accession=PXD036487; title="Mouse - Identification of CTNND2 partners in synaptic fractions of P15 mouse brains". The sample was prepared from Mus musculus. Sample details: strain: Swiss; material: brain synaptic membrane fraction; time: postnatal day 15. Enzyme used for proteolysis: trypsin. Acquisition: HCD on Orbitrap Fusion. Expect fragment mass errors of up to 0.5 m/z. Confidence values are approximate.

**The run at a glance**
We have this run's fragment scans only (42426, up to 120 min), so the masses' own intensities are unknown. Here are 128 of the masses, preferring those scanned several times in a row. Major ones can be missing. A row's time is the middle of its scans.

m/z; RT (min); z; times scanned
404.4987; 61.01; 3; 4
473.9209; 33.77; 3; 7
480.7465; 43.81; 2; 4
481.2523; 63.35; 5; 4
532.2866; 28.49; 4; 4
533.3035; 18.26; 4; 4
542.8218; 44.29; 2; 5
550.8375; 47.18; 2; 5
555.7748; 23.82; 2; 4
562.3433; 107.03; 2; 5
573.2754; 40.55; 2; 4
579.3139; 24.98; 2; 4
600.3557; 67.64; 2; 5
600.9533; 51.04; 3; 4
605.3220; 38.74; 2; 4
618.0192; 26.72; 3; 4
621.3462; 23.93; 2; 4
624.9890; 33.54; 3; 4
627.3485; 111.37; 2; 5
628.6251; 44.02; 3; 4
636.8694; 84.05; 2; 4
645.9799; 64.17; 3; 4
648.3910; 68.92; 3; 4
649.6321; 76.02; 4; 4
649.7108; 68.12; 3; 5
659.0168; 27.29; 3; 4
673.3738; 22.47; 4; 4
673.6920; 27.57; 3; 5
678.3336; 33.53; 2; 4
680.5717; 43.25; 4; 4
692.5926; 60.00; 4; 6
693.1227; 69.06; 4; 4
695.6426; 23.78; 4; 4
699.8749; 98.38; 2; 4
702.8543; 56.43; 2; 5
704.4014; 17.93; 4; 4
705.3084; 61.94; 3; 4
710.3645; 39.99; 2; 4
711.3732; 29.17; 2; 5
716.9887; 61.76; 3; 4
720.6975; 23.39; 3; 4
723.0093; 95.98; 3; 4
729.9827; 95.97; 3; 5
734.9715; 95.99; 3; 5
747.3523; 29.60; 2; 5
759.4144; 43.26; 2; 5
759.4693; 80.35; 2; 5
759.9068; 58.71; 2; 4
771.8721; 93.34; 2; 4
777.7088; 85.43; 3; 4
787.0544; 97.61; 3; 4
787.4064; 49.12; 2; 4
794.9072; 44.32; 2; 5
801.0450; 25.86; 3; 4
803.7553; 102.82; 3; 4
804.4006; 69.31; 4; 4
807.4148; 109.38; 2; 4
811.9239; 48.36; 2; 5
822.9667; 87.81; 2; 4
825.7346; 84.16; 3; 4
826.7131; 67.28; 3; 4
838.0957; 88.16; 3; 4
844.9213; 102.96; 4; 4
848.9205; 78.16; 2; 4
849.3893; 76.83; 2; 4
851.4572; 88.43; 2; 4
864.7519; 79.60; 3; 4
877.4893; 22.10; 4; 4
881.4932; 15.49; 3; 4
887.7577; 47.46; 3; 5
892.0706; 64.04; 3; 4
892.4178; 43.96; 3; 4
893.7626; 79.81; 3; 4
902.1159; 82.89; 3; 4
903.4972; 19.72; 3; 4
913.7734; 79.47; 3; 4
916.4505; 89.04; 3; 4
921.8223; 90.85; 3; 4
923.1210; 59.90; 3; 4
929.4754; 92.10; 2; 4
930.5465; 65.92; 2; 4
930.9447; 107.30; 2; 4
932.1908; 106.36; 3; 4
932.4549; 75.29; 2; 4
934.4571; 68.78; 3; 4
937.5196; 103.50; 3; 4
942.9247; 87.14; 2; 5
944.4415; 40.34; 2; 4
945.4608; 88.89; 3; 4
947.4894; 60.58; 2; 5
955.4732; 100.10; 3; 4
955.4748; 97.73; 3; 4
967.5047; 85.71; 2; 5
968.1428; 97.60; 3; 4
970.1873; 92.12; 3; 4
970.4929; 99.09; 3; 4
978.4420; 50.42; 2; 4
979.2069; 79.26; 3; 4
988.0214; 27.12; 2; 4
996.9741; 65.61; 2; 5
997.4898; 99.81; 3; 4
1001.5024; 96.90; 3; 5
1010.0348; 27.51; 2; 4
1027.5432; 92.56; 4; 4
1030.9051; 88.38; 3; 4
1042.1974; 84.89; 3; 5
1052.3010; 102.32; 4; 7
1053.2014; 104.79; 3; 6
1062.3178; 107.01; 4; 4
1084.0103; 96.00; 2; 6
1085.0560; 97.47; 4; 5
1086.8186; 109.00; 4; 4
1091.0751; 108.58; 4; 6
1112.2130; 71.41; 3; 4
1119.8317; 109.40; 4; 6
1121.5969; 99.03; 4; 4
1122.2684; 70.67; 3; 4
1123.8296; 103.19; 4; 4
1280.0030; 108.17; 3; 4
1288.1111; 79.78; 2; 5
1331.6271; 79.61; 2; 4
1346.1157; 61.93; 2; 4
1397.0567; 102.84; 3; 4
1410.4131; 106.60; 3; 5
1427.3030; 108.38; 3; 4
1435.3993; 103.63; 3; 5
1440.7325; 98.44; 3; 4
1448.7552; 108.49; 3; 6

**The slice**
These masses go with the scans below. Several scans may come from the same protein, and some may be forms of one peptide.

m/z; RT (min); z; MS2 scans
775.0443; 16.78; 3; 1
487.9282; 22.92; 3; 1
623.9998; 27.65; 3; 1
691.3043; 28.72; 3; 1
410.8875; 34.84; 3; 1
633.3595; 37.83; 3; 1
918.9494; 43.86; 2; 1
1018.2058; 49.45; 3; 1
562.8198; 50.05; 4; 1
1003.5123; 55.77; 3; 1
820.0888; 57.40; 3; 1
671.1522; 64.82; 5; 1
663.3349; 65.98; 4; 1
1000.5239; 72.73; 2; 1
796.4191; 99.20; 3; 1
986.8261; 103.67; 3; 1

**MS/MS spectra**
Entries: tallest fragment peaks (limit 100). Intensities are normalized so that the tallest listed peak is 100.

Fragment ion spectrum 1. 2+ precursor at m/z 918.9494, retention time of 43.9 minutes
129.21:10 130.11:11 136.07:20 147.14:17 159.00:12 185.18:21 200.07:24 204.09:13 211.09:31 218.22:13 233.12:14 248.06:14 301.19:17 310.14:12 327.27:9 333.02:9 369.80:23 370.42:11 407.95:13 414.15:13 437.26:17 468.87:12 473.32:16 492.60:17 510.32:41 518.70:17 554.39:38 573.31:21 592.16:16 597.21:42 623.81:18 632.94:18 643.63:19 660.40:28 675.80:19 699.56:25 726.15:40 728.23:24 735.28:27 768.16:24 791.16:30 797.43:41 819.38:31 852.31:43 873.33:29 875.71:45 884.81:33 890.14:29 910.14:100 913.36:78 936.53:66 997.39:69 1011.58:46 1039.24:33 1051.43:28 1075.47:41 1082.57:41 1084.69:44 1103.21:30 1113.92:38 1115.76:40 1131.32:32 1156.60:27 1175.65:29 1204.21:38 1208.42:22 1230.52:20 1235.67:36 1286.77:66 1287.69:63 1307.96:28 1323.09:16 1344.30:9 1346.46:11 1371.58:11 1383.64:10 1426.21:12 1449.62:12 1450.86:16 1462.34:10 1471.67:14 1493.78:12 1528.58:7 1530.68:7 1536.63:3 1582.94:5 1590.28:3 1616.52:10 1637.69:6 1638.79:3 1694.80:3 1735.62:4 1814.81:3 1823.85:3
Putative peptide: AQTSYGFATLAESPHTR (very strong, 99%)
Assigned peaks: Imm-Y at 136.07; b2 at 200.07; b3 at 301.19; y4 at 510.32; y5 at 597.21; y6 at 726.15; y7 at 797.43; y15++ at 819.38; precursor-H2O++ at 910.14; y9 at 1011.58; y10 at 1082.57; y12 at 1286.77; y12 M+1 at 1287.69; y13 at 1449.62; y14 at 1536.63; y15 at 1637.69; y15 M+1 at 1638.79

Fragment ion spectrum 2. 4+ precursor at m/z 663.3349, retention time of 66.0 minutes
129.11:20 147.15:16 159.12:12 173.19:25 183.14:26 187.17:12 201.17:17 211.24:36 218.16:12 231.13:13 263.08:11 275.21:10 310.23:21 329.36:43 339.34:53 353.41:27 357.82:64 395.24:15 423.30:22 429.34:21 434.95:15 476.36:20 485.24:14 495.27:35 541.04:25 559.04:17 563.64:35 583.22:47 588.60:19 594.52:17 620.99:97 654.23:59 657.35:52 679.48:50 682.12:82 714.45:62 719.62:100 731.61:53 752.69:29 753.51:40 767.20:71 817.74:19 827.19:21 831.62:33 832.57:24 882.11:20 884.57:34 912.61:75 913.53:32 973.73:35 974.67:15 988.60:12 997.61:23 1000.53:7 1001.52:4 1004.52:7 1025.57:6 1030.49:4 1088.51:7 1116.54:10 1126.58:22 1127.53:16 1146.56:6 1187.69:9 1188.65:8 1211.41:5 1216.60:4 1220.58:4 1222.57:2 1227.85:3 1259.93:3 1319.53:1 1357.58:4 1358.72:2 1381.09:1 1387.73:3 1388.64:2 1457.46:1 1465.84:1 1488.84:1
Putative peptide: NSRHPIFNEDFFFDGLGPASVRK (very strong, 99%)
Assigned peaks: y1-H2O at 129.11; y1 at 147.15; y6++ at 329.36; b6++ at 353.41; y7++ at 357.82; b4 at 495.27; y6 at 657.35; b11++ at 679.48; y7 at 714.45; y19+++ at 719.62; b12++ at 752.69; y9 at 884.57; b15++ at 912.61; y17++ at 973.73; b17-H2O++ at 988.60; b17++ at 997.61; y18++ at 1030.49; y11 at 1146.56; b11 at 1357.58; b11 M+1 at 1358.72

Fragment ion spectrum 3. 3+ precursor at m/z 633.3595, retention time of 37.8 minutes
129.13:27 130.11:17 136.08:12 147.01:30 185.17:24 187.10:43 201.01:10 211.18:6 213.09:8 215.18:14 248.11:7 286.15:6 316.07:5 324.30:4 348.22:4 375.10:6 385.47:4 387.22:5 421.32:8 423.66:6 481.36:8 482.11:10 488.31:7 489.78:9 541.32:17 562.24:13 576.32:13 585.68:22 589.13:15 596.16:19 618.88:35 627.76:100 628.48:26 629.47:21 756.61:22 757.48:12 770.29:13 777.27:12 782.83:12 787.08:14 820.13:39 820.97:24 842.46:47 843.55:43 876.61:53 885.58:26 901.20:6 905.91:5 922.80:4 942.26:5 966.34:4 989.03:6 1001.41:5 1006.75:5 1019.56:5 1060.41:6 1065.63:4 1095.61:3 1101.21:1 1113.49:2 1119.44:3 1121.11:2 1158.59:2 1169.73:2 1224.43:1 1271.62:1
Putative peptide: TLATPAVRRLAMENNIK (moderate, 75%)
Assigned peaks: y1-H2O at 129.13; y1 at 147.01; a2 at 187.10; b2 at 215.18; b3 at 286.15; b4 at 387.22; y4 at 488.31; y15+++ at 562.24; b11++ at 576.32; precursor-H2O+++ at 627.76; y13++ at 756.61; b15++ at 820.13; y15++ at 842.46; b16++ at 876.61

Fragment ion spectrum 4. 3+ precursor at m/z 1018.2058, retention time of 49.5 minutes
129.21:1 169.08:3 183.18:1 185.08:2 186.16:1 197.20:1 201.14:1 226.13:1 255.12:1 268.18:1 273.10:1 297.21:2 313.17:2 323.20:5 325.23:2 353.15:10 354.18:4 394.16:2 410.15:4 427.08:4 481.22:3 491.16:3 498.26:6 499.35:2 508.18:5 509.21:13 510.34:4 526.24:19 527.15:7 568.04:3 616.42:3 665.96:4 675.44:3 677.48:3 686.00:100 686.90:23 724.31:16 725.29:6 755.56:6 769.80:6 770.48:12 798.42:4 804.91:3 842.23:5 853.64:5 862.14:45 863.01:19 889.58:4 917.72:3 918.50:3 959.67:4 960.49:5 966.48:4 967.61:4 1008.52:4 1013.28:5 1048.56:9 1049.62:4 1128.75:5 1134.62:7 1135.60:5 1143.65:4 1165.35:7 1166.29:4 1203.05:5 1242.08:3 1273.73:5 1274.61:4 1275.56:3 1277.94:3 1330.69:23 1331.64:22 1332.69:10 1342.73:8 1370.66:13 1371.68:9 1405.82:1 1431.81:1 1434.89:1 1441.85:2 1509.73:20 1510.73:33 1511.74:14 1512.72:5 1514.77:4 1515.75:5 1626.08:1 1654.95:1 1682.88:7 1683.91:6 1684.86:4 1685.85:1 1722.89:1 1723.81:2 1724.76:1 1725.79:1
Putative peptide: ANSVQAARPAPAPVPSPAPPQPVQPGPPGGSR (very strong, 99%)
Assigned peaks: b2-NH3 at 169.08; b3 at 273.10; b13++ at 616.42; b14++ at 665.96; y14++ at 686.00; y8 at 724.31; y8 M+1 at 725.29; y16++ at 769.80; b8 at 798.42; y18++ at 862.14; b10 at 966.48; y11 at 1048.56; y11 M+1 at 1049.62; b12 at 1134.62; b12 M+1 at 1135.60; b24++ at 1165.35; y13 at 1273.73; y13 M+1 at 1274.61; b14 at 1330.69; b14 M+1 at 1331.64; y14 at 1370.66; y14 M+1 at 1371.68; b16 at 1514.77; b16 M+1 at 1515.75; b18 at 1682.88; b18 M+1 at 1683.91; y18 at 1722.89

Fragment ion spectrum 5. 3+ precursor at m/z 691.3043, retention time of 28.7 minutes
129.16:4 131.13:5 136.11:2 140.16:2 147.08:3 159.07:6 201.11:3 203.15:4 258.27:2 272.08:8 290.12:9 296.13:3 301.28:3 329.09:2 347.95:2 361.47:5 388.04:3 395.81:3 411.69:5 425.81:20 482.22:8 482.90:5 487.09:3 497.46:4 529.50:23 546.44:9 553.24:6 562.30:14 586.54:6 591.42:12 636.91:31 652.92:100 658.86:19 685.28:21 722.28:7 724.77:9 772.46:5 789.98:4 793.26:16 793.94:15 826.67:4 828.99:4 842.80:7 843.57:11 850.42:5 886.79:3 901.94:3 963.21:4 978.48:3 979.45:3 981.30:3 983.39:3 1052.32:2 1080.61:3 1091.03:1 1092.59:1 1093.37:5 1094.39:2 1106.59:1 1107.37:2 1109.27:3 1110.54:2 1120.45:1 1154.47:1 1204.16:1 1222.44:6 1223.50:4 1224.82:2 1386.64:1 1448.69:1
Putative peptide: IERWHQLQNENHVSS[Phospho]D (moderate, 80%); IERWHQLQNENHVS[Phospho]SD (very weak, 15%)
Assigned peaks for the first candidate: Imm-W at 159.07; y2-H3PO4 at 203.15; y3-H3PO4 at 290.12; y3 at 388.04; b6++ at 425.81; b7++ or y8-H2O++ at 482.22; y4 at 487.09; b12+++ at 529.50; b8++ or y9-H2O++ at 546.44; b13+++ at 562.30; b14+++ at 591.42; precursor-H2O+++ at 685.28; b5 at 722.28; b11++ at 724.77; b12++ at 793.26; b6 at 850.42; y8 at 981.30; y9 at 1109.27; y10 at 1222.44; y10 M+1 at 1223.50; b11 at 1448.69

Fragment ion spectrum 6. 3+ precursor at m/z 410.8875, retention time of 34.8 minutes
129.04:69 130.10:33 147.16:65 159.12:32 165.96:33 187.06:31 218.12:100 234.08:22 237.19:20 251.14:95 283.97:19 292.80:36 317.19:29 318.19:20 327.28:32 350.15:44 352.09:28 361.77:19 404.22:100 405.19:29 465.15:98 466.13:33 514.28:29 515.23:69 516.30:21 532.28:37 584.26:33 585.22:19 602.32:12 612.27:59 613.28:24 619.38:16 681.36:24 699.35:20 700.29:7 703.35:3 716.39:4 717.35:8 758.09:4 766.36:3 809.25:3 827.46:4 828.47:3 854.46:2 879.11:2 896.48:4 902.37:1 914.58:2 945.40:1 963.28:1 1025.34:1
Putative peptide: IHVDFSQSVAK (very strong, 99%)
Assigned peaks: y1-H2O at 129.04; y1 at 147.16; y3++ at 159.12; y2 at 218.12; b2 at 251.14; y3 at 317.19; b3 or b6++ at 350.15; y4 at 404.22; y4 M+1 at 405.19; b4 at 465.15; b4 M+1 at 466.13; y5-H2O at 514.28; y5 at 532.28; y6-NH3 at 602.32; b5 at 612.27; b5 M+1 at 613.28; y6 at 619.38; b6-H2O at 681.36; b6 at 699.35; b6 M+1 at 700.29; y7 at 766.36; b7 at 827.46; b8-H2O at 896.48; b8 at 914.58

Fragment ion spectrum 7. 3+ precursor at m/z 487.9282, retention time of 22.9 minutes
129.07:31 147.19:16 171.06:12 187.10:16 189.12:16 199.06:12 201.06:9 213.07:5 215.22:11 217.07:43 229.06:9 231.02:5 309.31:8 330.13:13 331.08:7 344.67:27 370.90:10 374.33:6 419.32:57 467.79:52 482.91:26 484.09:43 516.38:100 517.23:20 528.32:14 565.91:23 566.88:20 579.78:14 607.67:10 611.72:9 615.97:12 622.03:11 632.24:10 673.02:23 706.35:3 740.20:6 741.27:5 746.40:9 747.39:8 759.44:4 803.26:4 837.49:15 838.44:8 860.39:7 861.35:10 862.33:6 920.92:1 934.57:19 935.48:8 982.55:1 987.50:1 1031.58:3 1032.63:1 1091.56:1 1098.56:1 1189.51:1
Putative peptide: SEITPPPPQPKDR (very strong, 99%)
Assigned peaks: a2 at 189.12; b2-H2O at 199.06; b2 at 217.07; b3 at 330.13; y9+++ at 344.67; y6++ at 370.90; y7++ at 419.32; y8++ at 467.79; y9++ at 516.38; b5 at 528.32; y7 at 837.49; y7 M+1 at 838.44; y8 at 934.57; y8 M+1 at 935.48; y9 at 1031.58; y9 M+1 at 1032.63

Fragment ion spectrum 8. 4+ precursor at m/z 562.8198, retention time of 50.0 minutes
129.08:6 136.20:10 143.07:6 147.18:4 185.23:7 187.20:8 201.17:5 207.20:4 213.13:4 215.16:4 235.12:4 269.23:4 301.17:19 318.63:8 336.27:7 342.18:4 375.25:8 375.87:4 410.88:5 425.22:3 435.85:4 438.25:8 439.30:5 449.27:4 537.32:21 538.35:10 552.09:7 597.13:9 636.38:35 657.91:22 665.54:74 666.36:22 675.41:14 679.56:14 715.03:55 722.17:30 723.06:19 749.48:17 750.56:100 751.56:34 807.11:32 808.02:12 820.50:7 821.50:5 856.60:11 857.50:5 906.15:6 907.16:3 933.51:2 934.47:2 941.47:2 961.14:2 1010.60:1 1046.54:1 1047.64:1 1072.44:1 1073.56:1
Putative peptide: VRGVDRTPYLGDVAIVVHPGK (very strong, 99%)
Assigned peaks: Imm-Y at 136.20; y1 at 147.18; y2-NH3 at 187.20; y5++ at 269.23; y3 at 301.17; b6++ at 342.18; y7++ at 375.25; y8++ at 410.88; y4 at 438.25; y5 at 537.32; y5 M+1 at 538.35; y6 at 636.38; b12++ at 665.54; y13-H2O++ at 675.41; b13++ at 715.03; y7 at 749.48; b14++ at 750.56; b15++ at 807.11; y8 at 820.50; y8 M+1 at 821.50; b16++ at 856.60; b17++ at 906.15

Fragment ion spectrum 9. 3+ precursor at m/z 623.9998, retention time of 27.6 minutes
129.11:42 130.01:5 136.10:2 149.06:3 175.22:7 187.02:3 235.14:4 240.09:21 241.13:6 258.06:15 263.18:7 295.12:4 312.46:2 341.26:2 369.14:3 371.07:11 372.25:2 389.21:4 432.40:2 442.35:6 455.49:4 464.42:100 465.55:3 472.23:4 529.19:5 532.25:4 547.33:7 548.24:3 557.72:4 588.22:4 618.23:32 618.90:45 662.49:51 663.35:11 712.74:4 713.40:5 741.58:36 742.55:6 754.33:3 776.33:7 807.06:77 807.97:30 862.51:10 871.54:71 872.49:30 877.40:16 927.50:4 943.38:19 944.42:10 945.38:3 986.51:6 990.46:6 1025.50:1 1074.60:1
Putative peptide: KEMGTPLADTPTRPVTR (very strong, 99%)
Assigned peaks: y1 at 175.22; b2-H2O at 240.09; b2 at 258.06; b3-H2O at 371.07; b3-H2O M+1 at 372.25; b3 at 389.21; y8++ at 464.42; b5-H2O at 529.19; b5 at 547.33; b5 M+1 at 548.24; precursor-H2O+++ at 618.23; y12++ at 662.49; y14++ at 741.58; y15++ at 807.06; y16-H2O++ at 862.51; y16++ at 871.54; y8 at 927.50; b9 at 943.38; b9 M+1 at 944.42

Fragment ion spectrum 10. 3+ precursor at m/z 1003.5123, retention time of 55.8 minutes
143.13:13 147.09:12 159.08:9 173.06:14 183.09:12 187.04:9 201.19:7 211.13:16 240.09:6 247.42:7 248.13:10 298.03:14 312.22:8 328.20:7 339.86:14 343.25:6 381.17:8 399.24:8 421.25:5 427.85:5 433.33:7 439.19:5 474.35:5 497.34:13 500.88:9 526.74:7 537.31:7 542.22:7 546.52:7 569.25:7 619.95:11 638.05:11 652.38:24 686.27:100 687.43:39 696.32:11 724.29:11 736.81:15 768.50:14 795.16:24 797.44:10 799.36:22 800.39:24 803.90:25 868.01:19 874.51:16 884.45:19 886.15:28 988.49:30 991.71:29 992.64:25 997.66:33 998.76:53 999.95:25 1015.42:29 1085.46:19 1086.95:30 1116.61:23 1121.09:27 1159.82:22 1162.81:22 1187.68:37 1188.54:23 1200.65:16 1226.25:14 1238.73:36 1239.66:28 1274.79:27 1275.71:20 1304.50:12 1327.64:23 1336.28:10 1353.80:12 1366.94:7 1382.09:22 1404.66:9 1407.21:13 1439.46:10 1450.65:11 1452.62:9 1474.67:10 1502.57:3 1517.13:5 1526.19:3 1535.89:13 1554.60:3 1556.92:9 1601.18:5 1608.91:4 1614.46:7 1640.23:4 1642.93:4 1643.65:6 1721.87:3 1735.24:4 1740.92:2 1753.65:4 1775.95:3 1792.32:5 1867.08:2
Putative peptide: ERLGPVPSATTEPAEAQSATSELPQNVTK (very strong, 99%)
Assigned peaks: y1 at 147.09; y2 at 248.13; b3-H2O at 381.17; b3 at 399.24; b4-NH3 at 439.19; b12++ at 619.95; y12++ at 638.05; b6 at 652.38; y6 at 686.27; y6 M+1 at 687.43; b15++ at 768.50; b16-H2O++ at 795.16; y7 at 799.36; b16++ at 803.90; b17++ at 868.01; y17++ at 886.15; b20-H2O++ at 988.49; y9 at 1015.42; y21++ at 1086.95; y10 at 1116.61; y11 at 1187.68; y11 M+1 at 1188.54; b12 at 1238.73; b12 M+1 at 1239.66; y12 or b25++ at 1274.79; b15 at 1535.89

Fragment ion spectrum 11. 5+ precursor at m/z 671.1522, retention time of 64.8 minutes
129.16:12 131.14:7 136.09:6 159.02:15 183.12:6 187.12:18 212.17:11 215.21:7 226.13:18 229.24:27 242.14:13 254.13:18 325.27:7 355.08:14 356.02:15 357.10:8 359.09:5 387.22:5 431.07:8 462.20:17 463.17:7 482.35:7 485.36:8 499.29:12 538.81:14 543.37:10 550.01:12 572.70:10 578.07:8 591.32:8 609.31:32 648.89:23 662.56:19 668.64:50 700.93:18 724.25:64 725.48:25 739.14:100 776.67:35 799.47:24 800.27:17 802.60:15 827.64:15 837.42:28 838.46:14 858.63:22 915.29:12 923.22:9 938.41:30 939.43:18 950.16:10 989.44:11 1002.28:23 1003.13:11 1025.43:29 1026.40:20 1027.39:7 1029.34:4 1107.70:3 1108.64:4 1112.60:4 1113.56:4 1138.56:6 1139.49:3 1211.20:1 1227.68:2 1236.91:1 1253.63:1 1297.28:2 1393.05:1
Putative peptide: GTLQVPKPFSGPVRLHSSNPNLSTLDFGEEK (very strong, 99%)
Assigned peaks: y1-H2O at 129.16; a2 at 131.14; b2 at 159.02; b3-H2O at 254.13; y3-H2O at 387.22; y4 at 462.20; y4 M+1 at 463.17; b5-NH3 at 482.35; b5 at 499.29; y5-H2O at 591.32; y5 at 609.31; b19+++ at 668.64; b20+++ at 700.93; y6 at 724.25; b21+++ at 739.14; b22+++ at 776.67; y7 at 837.42; y7 M+1 at 838.46; b26+++ at 915.29; y8 at 938.41; y8 M+1 at 939.43; b19++ at 1002.28; y9 at 1025.43; y9 M+1 at 1026.40; b21++ at 1107.70; b11 at 1112.60; y10 at 1138.56; y10 M+1 at 1139.49

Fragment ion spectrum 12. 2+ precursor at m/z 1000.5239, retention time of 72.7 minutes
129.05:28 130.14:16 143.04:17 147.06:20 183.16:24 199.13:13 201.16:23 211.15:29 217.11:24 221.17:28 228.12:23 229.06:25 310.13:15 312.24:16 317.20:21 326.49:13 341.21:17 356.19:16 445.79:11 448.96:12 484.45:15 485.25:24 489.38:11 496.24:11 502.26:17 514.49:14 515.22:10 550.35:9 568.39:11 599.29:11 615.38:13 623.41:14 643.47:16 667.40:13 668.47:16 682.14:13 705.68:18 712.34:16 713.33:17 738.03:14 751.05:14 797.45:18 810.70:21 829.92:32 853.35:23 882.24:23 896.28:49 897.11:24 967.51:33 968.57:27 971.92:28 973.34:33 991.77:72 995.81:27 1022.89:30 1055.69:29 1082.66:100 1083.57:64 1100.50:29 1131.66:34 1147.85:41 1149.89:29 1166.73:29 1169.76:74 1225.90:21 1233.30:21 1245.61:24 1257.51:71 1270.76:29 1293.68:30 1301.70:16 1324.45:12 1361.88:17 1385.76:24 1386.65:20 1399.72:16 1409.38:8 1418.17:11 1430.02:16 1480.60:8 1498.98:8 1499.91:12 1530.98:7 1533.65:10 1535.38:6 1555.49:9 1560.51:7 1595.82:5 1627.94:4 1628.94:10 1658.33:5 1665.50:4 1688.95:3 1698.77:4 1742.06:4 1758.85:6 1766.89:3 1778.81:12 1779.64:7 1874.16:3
Putative peptide: QLMELDTSPSPSAQVVGLK (very strong, 99%)
Assigned peaks: y1-H2O at 129.05; y1 at 147.06; y3 at 317.20; b3-NH3 at 356.19; b4-H2O or y10-H2O++ at 484.45; b4-NH3 at 485.25; b4 at 502.26; y5 at 515.22; b5 at 615.38; y6 at 643.47; b6-H2O at 712.34; b6-NH3 at 713.33; precursor-H2O++ at 991.77; y11 at 1082.66; y11 M+1 at 1083.57; y12 at 1169.76; y13 at 1270.76; y14 at 1385.76; y14 M+1 at 1386.65; y15 at 1498.98; y16 at 1627.94; y17-NH3 at 1742.06; y17 at 1758.85

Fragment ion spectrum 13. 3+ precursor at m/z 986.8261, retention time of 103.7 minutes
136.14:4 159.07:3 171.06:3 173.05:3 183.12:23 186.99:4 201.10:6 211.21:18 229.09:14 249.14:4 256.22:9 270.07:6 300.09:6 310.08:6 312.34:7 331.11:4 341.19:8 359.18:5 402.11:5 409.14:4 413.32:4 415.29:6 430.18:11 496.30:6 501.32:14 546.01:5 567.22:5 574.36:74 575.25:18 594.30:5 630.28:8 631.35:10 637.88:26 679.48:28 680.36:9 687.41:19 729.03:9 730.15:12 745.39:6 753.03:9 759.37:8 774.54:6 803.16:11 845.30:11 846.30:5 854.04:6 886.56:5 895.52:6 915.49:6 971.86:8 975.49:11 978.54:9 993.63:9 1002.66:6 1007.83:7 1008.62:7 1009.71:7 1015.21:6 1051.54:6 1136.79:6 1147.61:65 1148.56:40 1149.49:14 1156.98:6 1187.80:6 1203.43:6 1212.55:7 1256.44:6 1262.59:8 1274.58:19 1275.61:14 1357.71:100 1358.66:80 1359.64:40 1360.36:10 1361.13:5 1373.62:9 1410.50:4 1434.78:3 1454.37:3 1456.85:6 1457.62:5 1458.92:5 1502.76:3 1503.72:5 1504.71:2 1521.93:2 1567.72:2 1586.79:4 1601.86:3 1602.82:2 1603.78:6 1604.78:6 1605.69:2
Putative peptide: VSTAAAEETDIDAVEVPLPGNDILEFSR (very strong, 99%)
Assigned peaks: a2 at 159.07; b2 at 186.99; b4-H2O at 341.19; b4 at 359.18; y3 at 409.14; b5 at 430.18; b6 at 501.32; y10++ at 574.36; b7 at 630.28; b13++ at 637.88; y12++ at 679.48; b14++ at 687.41; y13++ at 729.03; b8 at 759.37; b10 or y8-H2O at 975.49; y8 at 993.63; y10 at 1147.61; y10 M+1 at 1148.56; b12 at 1203.43; b13 at 1274.58; y12 at 1357.71; y12 M+1 at 1358.66; b14 at 1373.62; y13 at 1456.85; b15 at 1502.76; b16 at 1601.86; b16 M+1 at 1602.82

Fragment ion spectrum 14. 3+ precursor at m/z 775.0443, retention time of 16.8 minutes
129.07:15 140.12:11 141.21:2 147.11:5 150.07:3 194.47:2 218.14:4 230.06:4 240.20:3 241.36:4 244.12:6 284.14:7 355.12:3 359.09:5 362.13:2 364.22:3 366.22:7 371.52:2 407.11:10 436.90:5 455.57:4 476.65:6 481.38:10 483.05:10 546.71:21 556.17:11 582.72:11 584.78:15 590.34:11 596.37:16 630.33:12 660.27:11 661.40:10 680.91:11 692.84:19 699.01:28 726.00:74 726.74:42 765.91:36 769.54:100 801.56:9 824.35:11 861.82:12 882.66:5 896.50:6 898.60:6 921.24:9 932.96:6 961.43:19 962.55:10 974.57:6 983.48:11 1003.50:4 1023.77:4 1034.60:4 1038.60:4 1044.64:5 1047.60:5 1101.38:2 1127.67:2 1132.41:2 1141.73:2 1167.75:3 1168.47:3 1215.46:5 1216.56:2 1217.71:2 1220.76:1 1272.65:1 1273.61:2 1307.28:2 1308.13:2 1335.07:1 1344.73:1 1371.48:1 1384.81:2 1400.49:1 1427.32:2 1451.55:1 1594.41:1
Putative peptide: NDEDQKIEQDGVKPEDKAHK (very strong, 99%)
Assigned peaks: y1-H2O at 129.07; y1 at 147.11; b2 at 230.06; y2 at 284.14; y3 at 355.12; b3 at 359.09; y4 at 483.05; b18+++ at 680.91; y18-H2O+++ at 692.84; y18+++ at 699.01; b19+++ at 726.74; y7 at 824.35; y15++ at 861.82; b16++ at 921.24; y17++ at 983.48; y9-NH3 at 1034.60; y18-H2O++ at 1038.60; y18++ at 1047.60; b10 at 1215.46; b10 M+1 at 1216.56; b11 at 1272.65

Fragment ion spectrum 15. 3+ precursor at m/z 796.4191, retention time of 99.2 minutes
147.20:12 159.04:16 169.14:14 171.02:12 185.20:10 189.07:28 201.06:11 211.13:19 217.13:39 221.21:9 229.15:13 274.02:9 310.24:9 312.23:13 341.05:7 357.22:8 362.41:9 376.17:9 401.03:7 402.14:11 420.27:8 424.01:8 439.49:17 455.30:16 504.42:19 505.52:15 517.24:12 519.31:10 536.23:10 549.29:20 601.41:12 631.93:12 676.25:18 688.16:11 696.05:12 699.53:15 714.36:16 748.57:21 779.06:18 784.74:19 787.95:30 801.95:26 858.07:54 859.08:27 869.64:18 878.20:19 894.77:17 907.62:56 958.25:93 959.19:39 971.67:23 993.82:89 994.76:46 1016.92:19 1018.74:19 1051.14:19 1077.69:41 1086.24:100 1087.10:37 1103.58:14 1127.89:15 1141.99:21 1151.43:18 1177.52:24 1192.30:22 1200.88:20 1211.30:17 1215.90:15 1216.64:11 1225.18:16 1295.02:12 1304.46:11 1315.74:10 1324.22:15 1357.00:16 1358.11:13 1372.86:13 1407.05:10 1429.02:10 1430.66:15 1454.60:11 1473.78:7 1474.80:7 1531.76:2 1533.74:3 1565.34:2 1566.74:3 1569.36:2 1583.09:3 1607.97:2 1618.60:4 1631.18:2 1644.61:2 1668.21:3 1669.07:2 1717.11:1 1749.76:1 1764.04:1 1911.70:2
Putative peptide: SEGQATVIQQLEQTIEDLRTK (strong, 85%)
Assigned peaks: y1 at 147.20; a2 at 189.07; b2 at 217.13; b3 at 274.02; b4 at 402.14; b5-H2O at 455.30; y4 at 517.24; b14-H2O++ at 748.57; y14++ at 858.07; b16-H2O++ at 869.64; y15++ at 907.62; y16++ at 958.25; y17++ at 993.82; y19++ at 1086.24; y9 at 1103.58; y12 at 1473.78; y12 M+1 at 1474.80

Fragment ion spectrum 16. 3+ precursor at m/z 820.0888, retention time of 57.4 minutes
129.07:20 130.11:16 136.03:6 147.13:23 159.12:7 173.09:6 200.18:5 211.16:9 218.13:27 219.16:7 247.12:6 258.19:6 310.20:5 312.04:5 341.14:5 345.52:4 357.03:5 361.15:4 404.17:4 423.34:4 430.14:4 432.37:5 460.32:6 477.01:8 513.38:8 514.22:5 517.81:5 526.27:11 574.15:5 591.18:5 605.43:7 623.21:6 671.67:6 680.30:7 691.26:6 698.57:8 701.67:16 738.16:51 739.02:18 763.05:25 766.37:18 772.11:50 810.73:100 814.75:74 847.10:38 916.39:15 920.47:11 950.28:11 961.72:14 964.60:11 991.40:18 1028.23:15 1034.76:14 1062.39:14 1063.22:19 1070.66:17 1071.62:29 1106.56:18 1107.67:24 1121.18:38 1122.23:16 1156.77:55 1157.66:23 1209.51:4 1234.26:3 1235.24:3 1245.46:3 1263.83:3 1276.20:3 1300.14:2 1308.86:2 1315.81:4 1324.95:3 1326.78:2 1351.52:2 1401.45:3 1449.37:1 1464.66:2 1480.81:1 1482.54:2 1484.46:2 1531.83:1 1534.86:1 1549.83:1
Relative to scan 6, the neutral mass is about 1227.60 Da heavier. The peaks in common include scan 6's y1, y2, y3++, y4 and y7.
Putative peptide: MDNVLIDDRRIHVDFSQSVAK (very strong, 99%)
Assigned peaks: y1-H2O at 129.07; y1 at 147.13; y3++ at 159.12; y2-H2O at 200.18; y2 at 218.13; b2 at 247.12; y6++ at 310.20; b3 at 361.15; y4 at 404.17; b4 at 460.32; b11++ at 671.67; y19+++ at 738.16; y13-H2O++ at 763.05; y7 at 766.37; y13++ at 772.11; b14++ at 847.10; b8 at 916.39; b15++ at 920.47; y17-H2O++ or y17-NH3++ at 991.40; b17++ at 1028.23; b18-H2O++ at 1062.39; b18++ at 1071.62; y19++ at 1106.56; b19++ at 1121.18; b20++ at 1156.77

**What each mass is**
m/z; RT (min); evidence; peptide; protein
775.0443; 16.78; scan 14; NDEDQKIEQDGVKPEDKAHK; Gap43
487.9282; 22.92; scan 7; SEITPPPPQPKDR; Dbt
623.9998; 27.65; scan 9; KEMGTPLADTPTRPVTR; Dpysl5
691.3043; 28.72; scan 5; IERWHQLQNENHVSS[Phospho]D (site uncertain); Rph3a
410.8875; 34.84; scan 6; IHVDFSQSVAK; Ppil4
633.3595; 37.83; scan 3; TLATPAVRRLAMENNIK (uncertain); Dbt, if the peptide is right
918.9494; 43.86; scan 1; AQTSYGFATLAESPHTR; C2cd4c
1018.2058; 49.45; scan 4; ANSVQAARPAPAPVPSPAPPQPVQPGPPGGSR; Rph3a
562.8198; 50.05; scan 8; VRGVDRTPYLGDVAIVVHPGK; Dpysl5
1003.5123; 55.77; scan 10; ERLGPVPSATTEPAEAQSATSELPQNVTK; Rbm26
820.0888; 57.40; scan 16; MDNVLIDDRRIHVDFSQSVAK; Ppil4
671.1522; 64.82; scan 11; GTLQVPKPFSGPVRLHSSNPNLSTLDFGEEK; a variant or close relative of Osbpl3
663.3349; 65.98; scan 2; NSRHPIFNEDFFFDGLGPASVRK; C2cd4c
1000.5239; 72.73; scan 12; QLMELDTSPSPSAQVVGLK; Osbpl3
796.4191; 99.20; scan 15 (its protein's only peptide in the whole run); SEGQATVIQQLEQTIEDLRTK; Fmn2 (rests on one peptide)
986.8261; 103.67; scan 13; VSTAAAEETDIDAVEVPLPGNDILEFSR; Nos1ap

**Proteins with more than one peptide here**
- Scans 1 and 2: 2 peptides of C2 calcium-dependent domain-containing protein 4C (C2cd4c, Q5HZI2). These scans cover residues 141-157 and 363-385 of its 419 residues.
- Scans 4 and 5: 2 peptides of Rabphilin-3A (Rph3a, P47708). These scans cover residues 269-300 and 666-681 of its 681 residues.
- Scans 6 and 16: 2 peptides of Peptidyl-prolyl cis-trans isomerase-like 4 (Ppil4, Q9CXG3). These scans cover residues 301-321 of its 492 residues.
- Scans 8 and 9: 2 peptides of Dihydropyrimidinase-related protein 5 (Dpysl5, Q9EQF6). These scans cover residues 484-521 of its 564 residues.
- Scans 11 and 12: 2 peptides of Oxysterol-binding protein-related protein 3 (Osbpl3, Q9DBS9) or of its close relatives.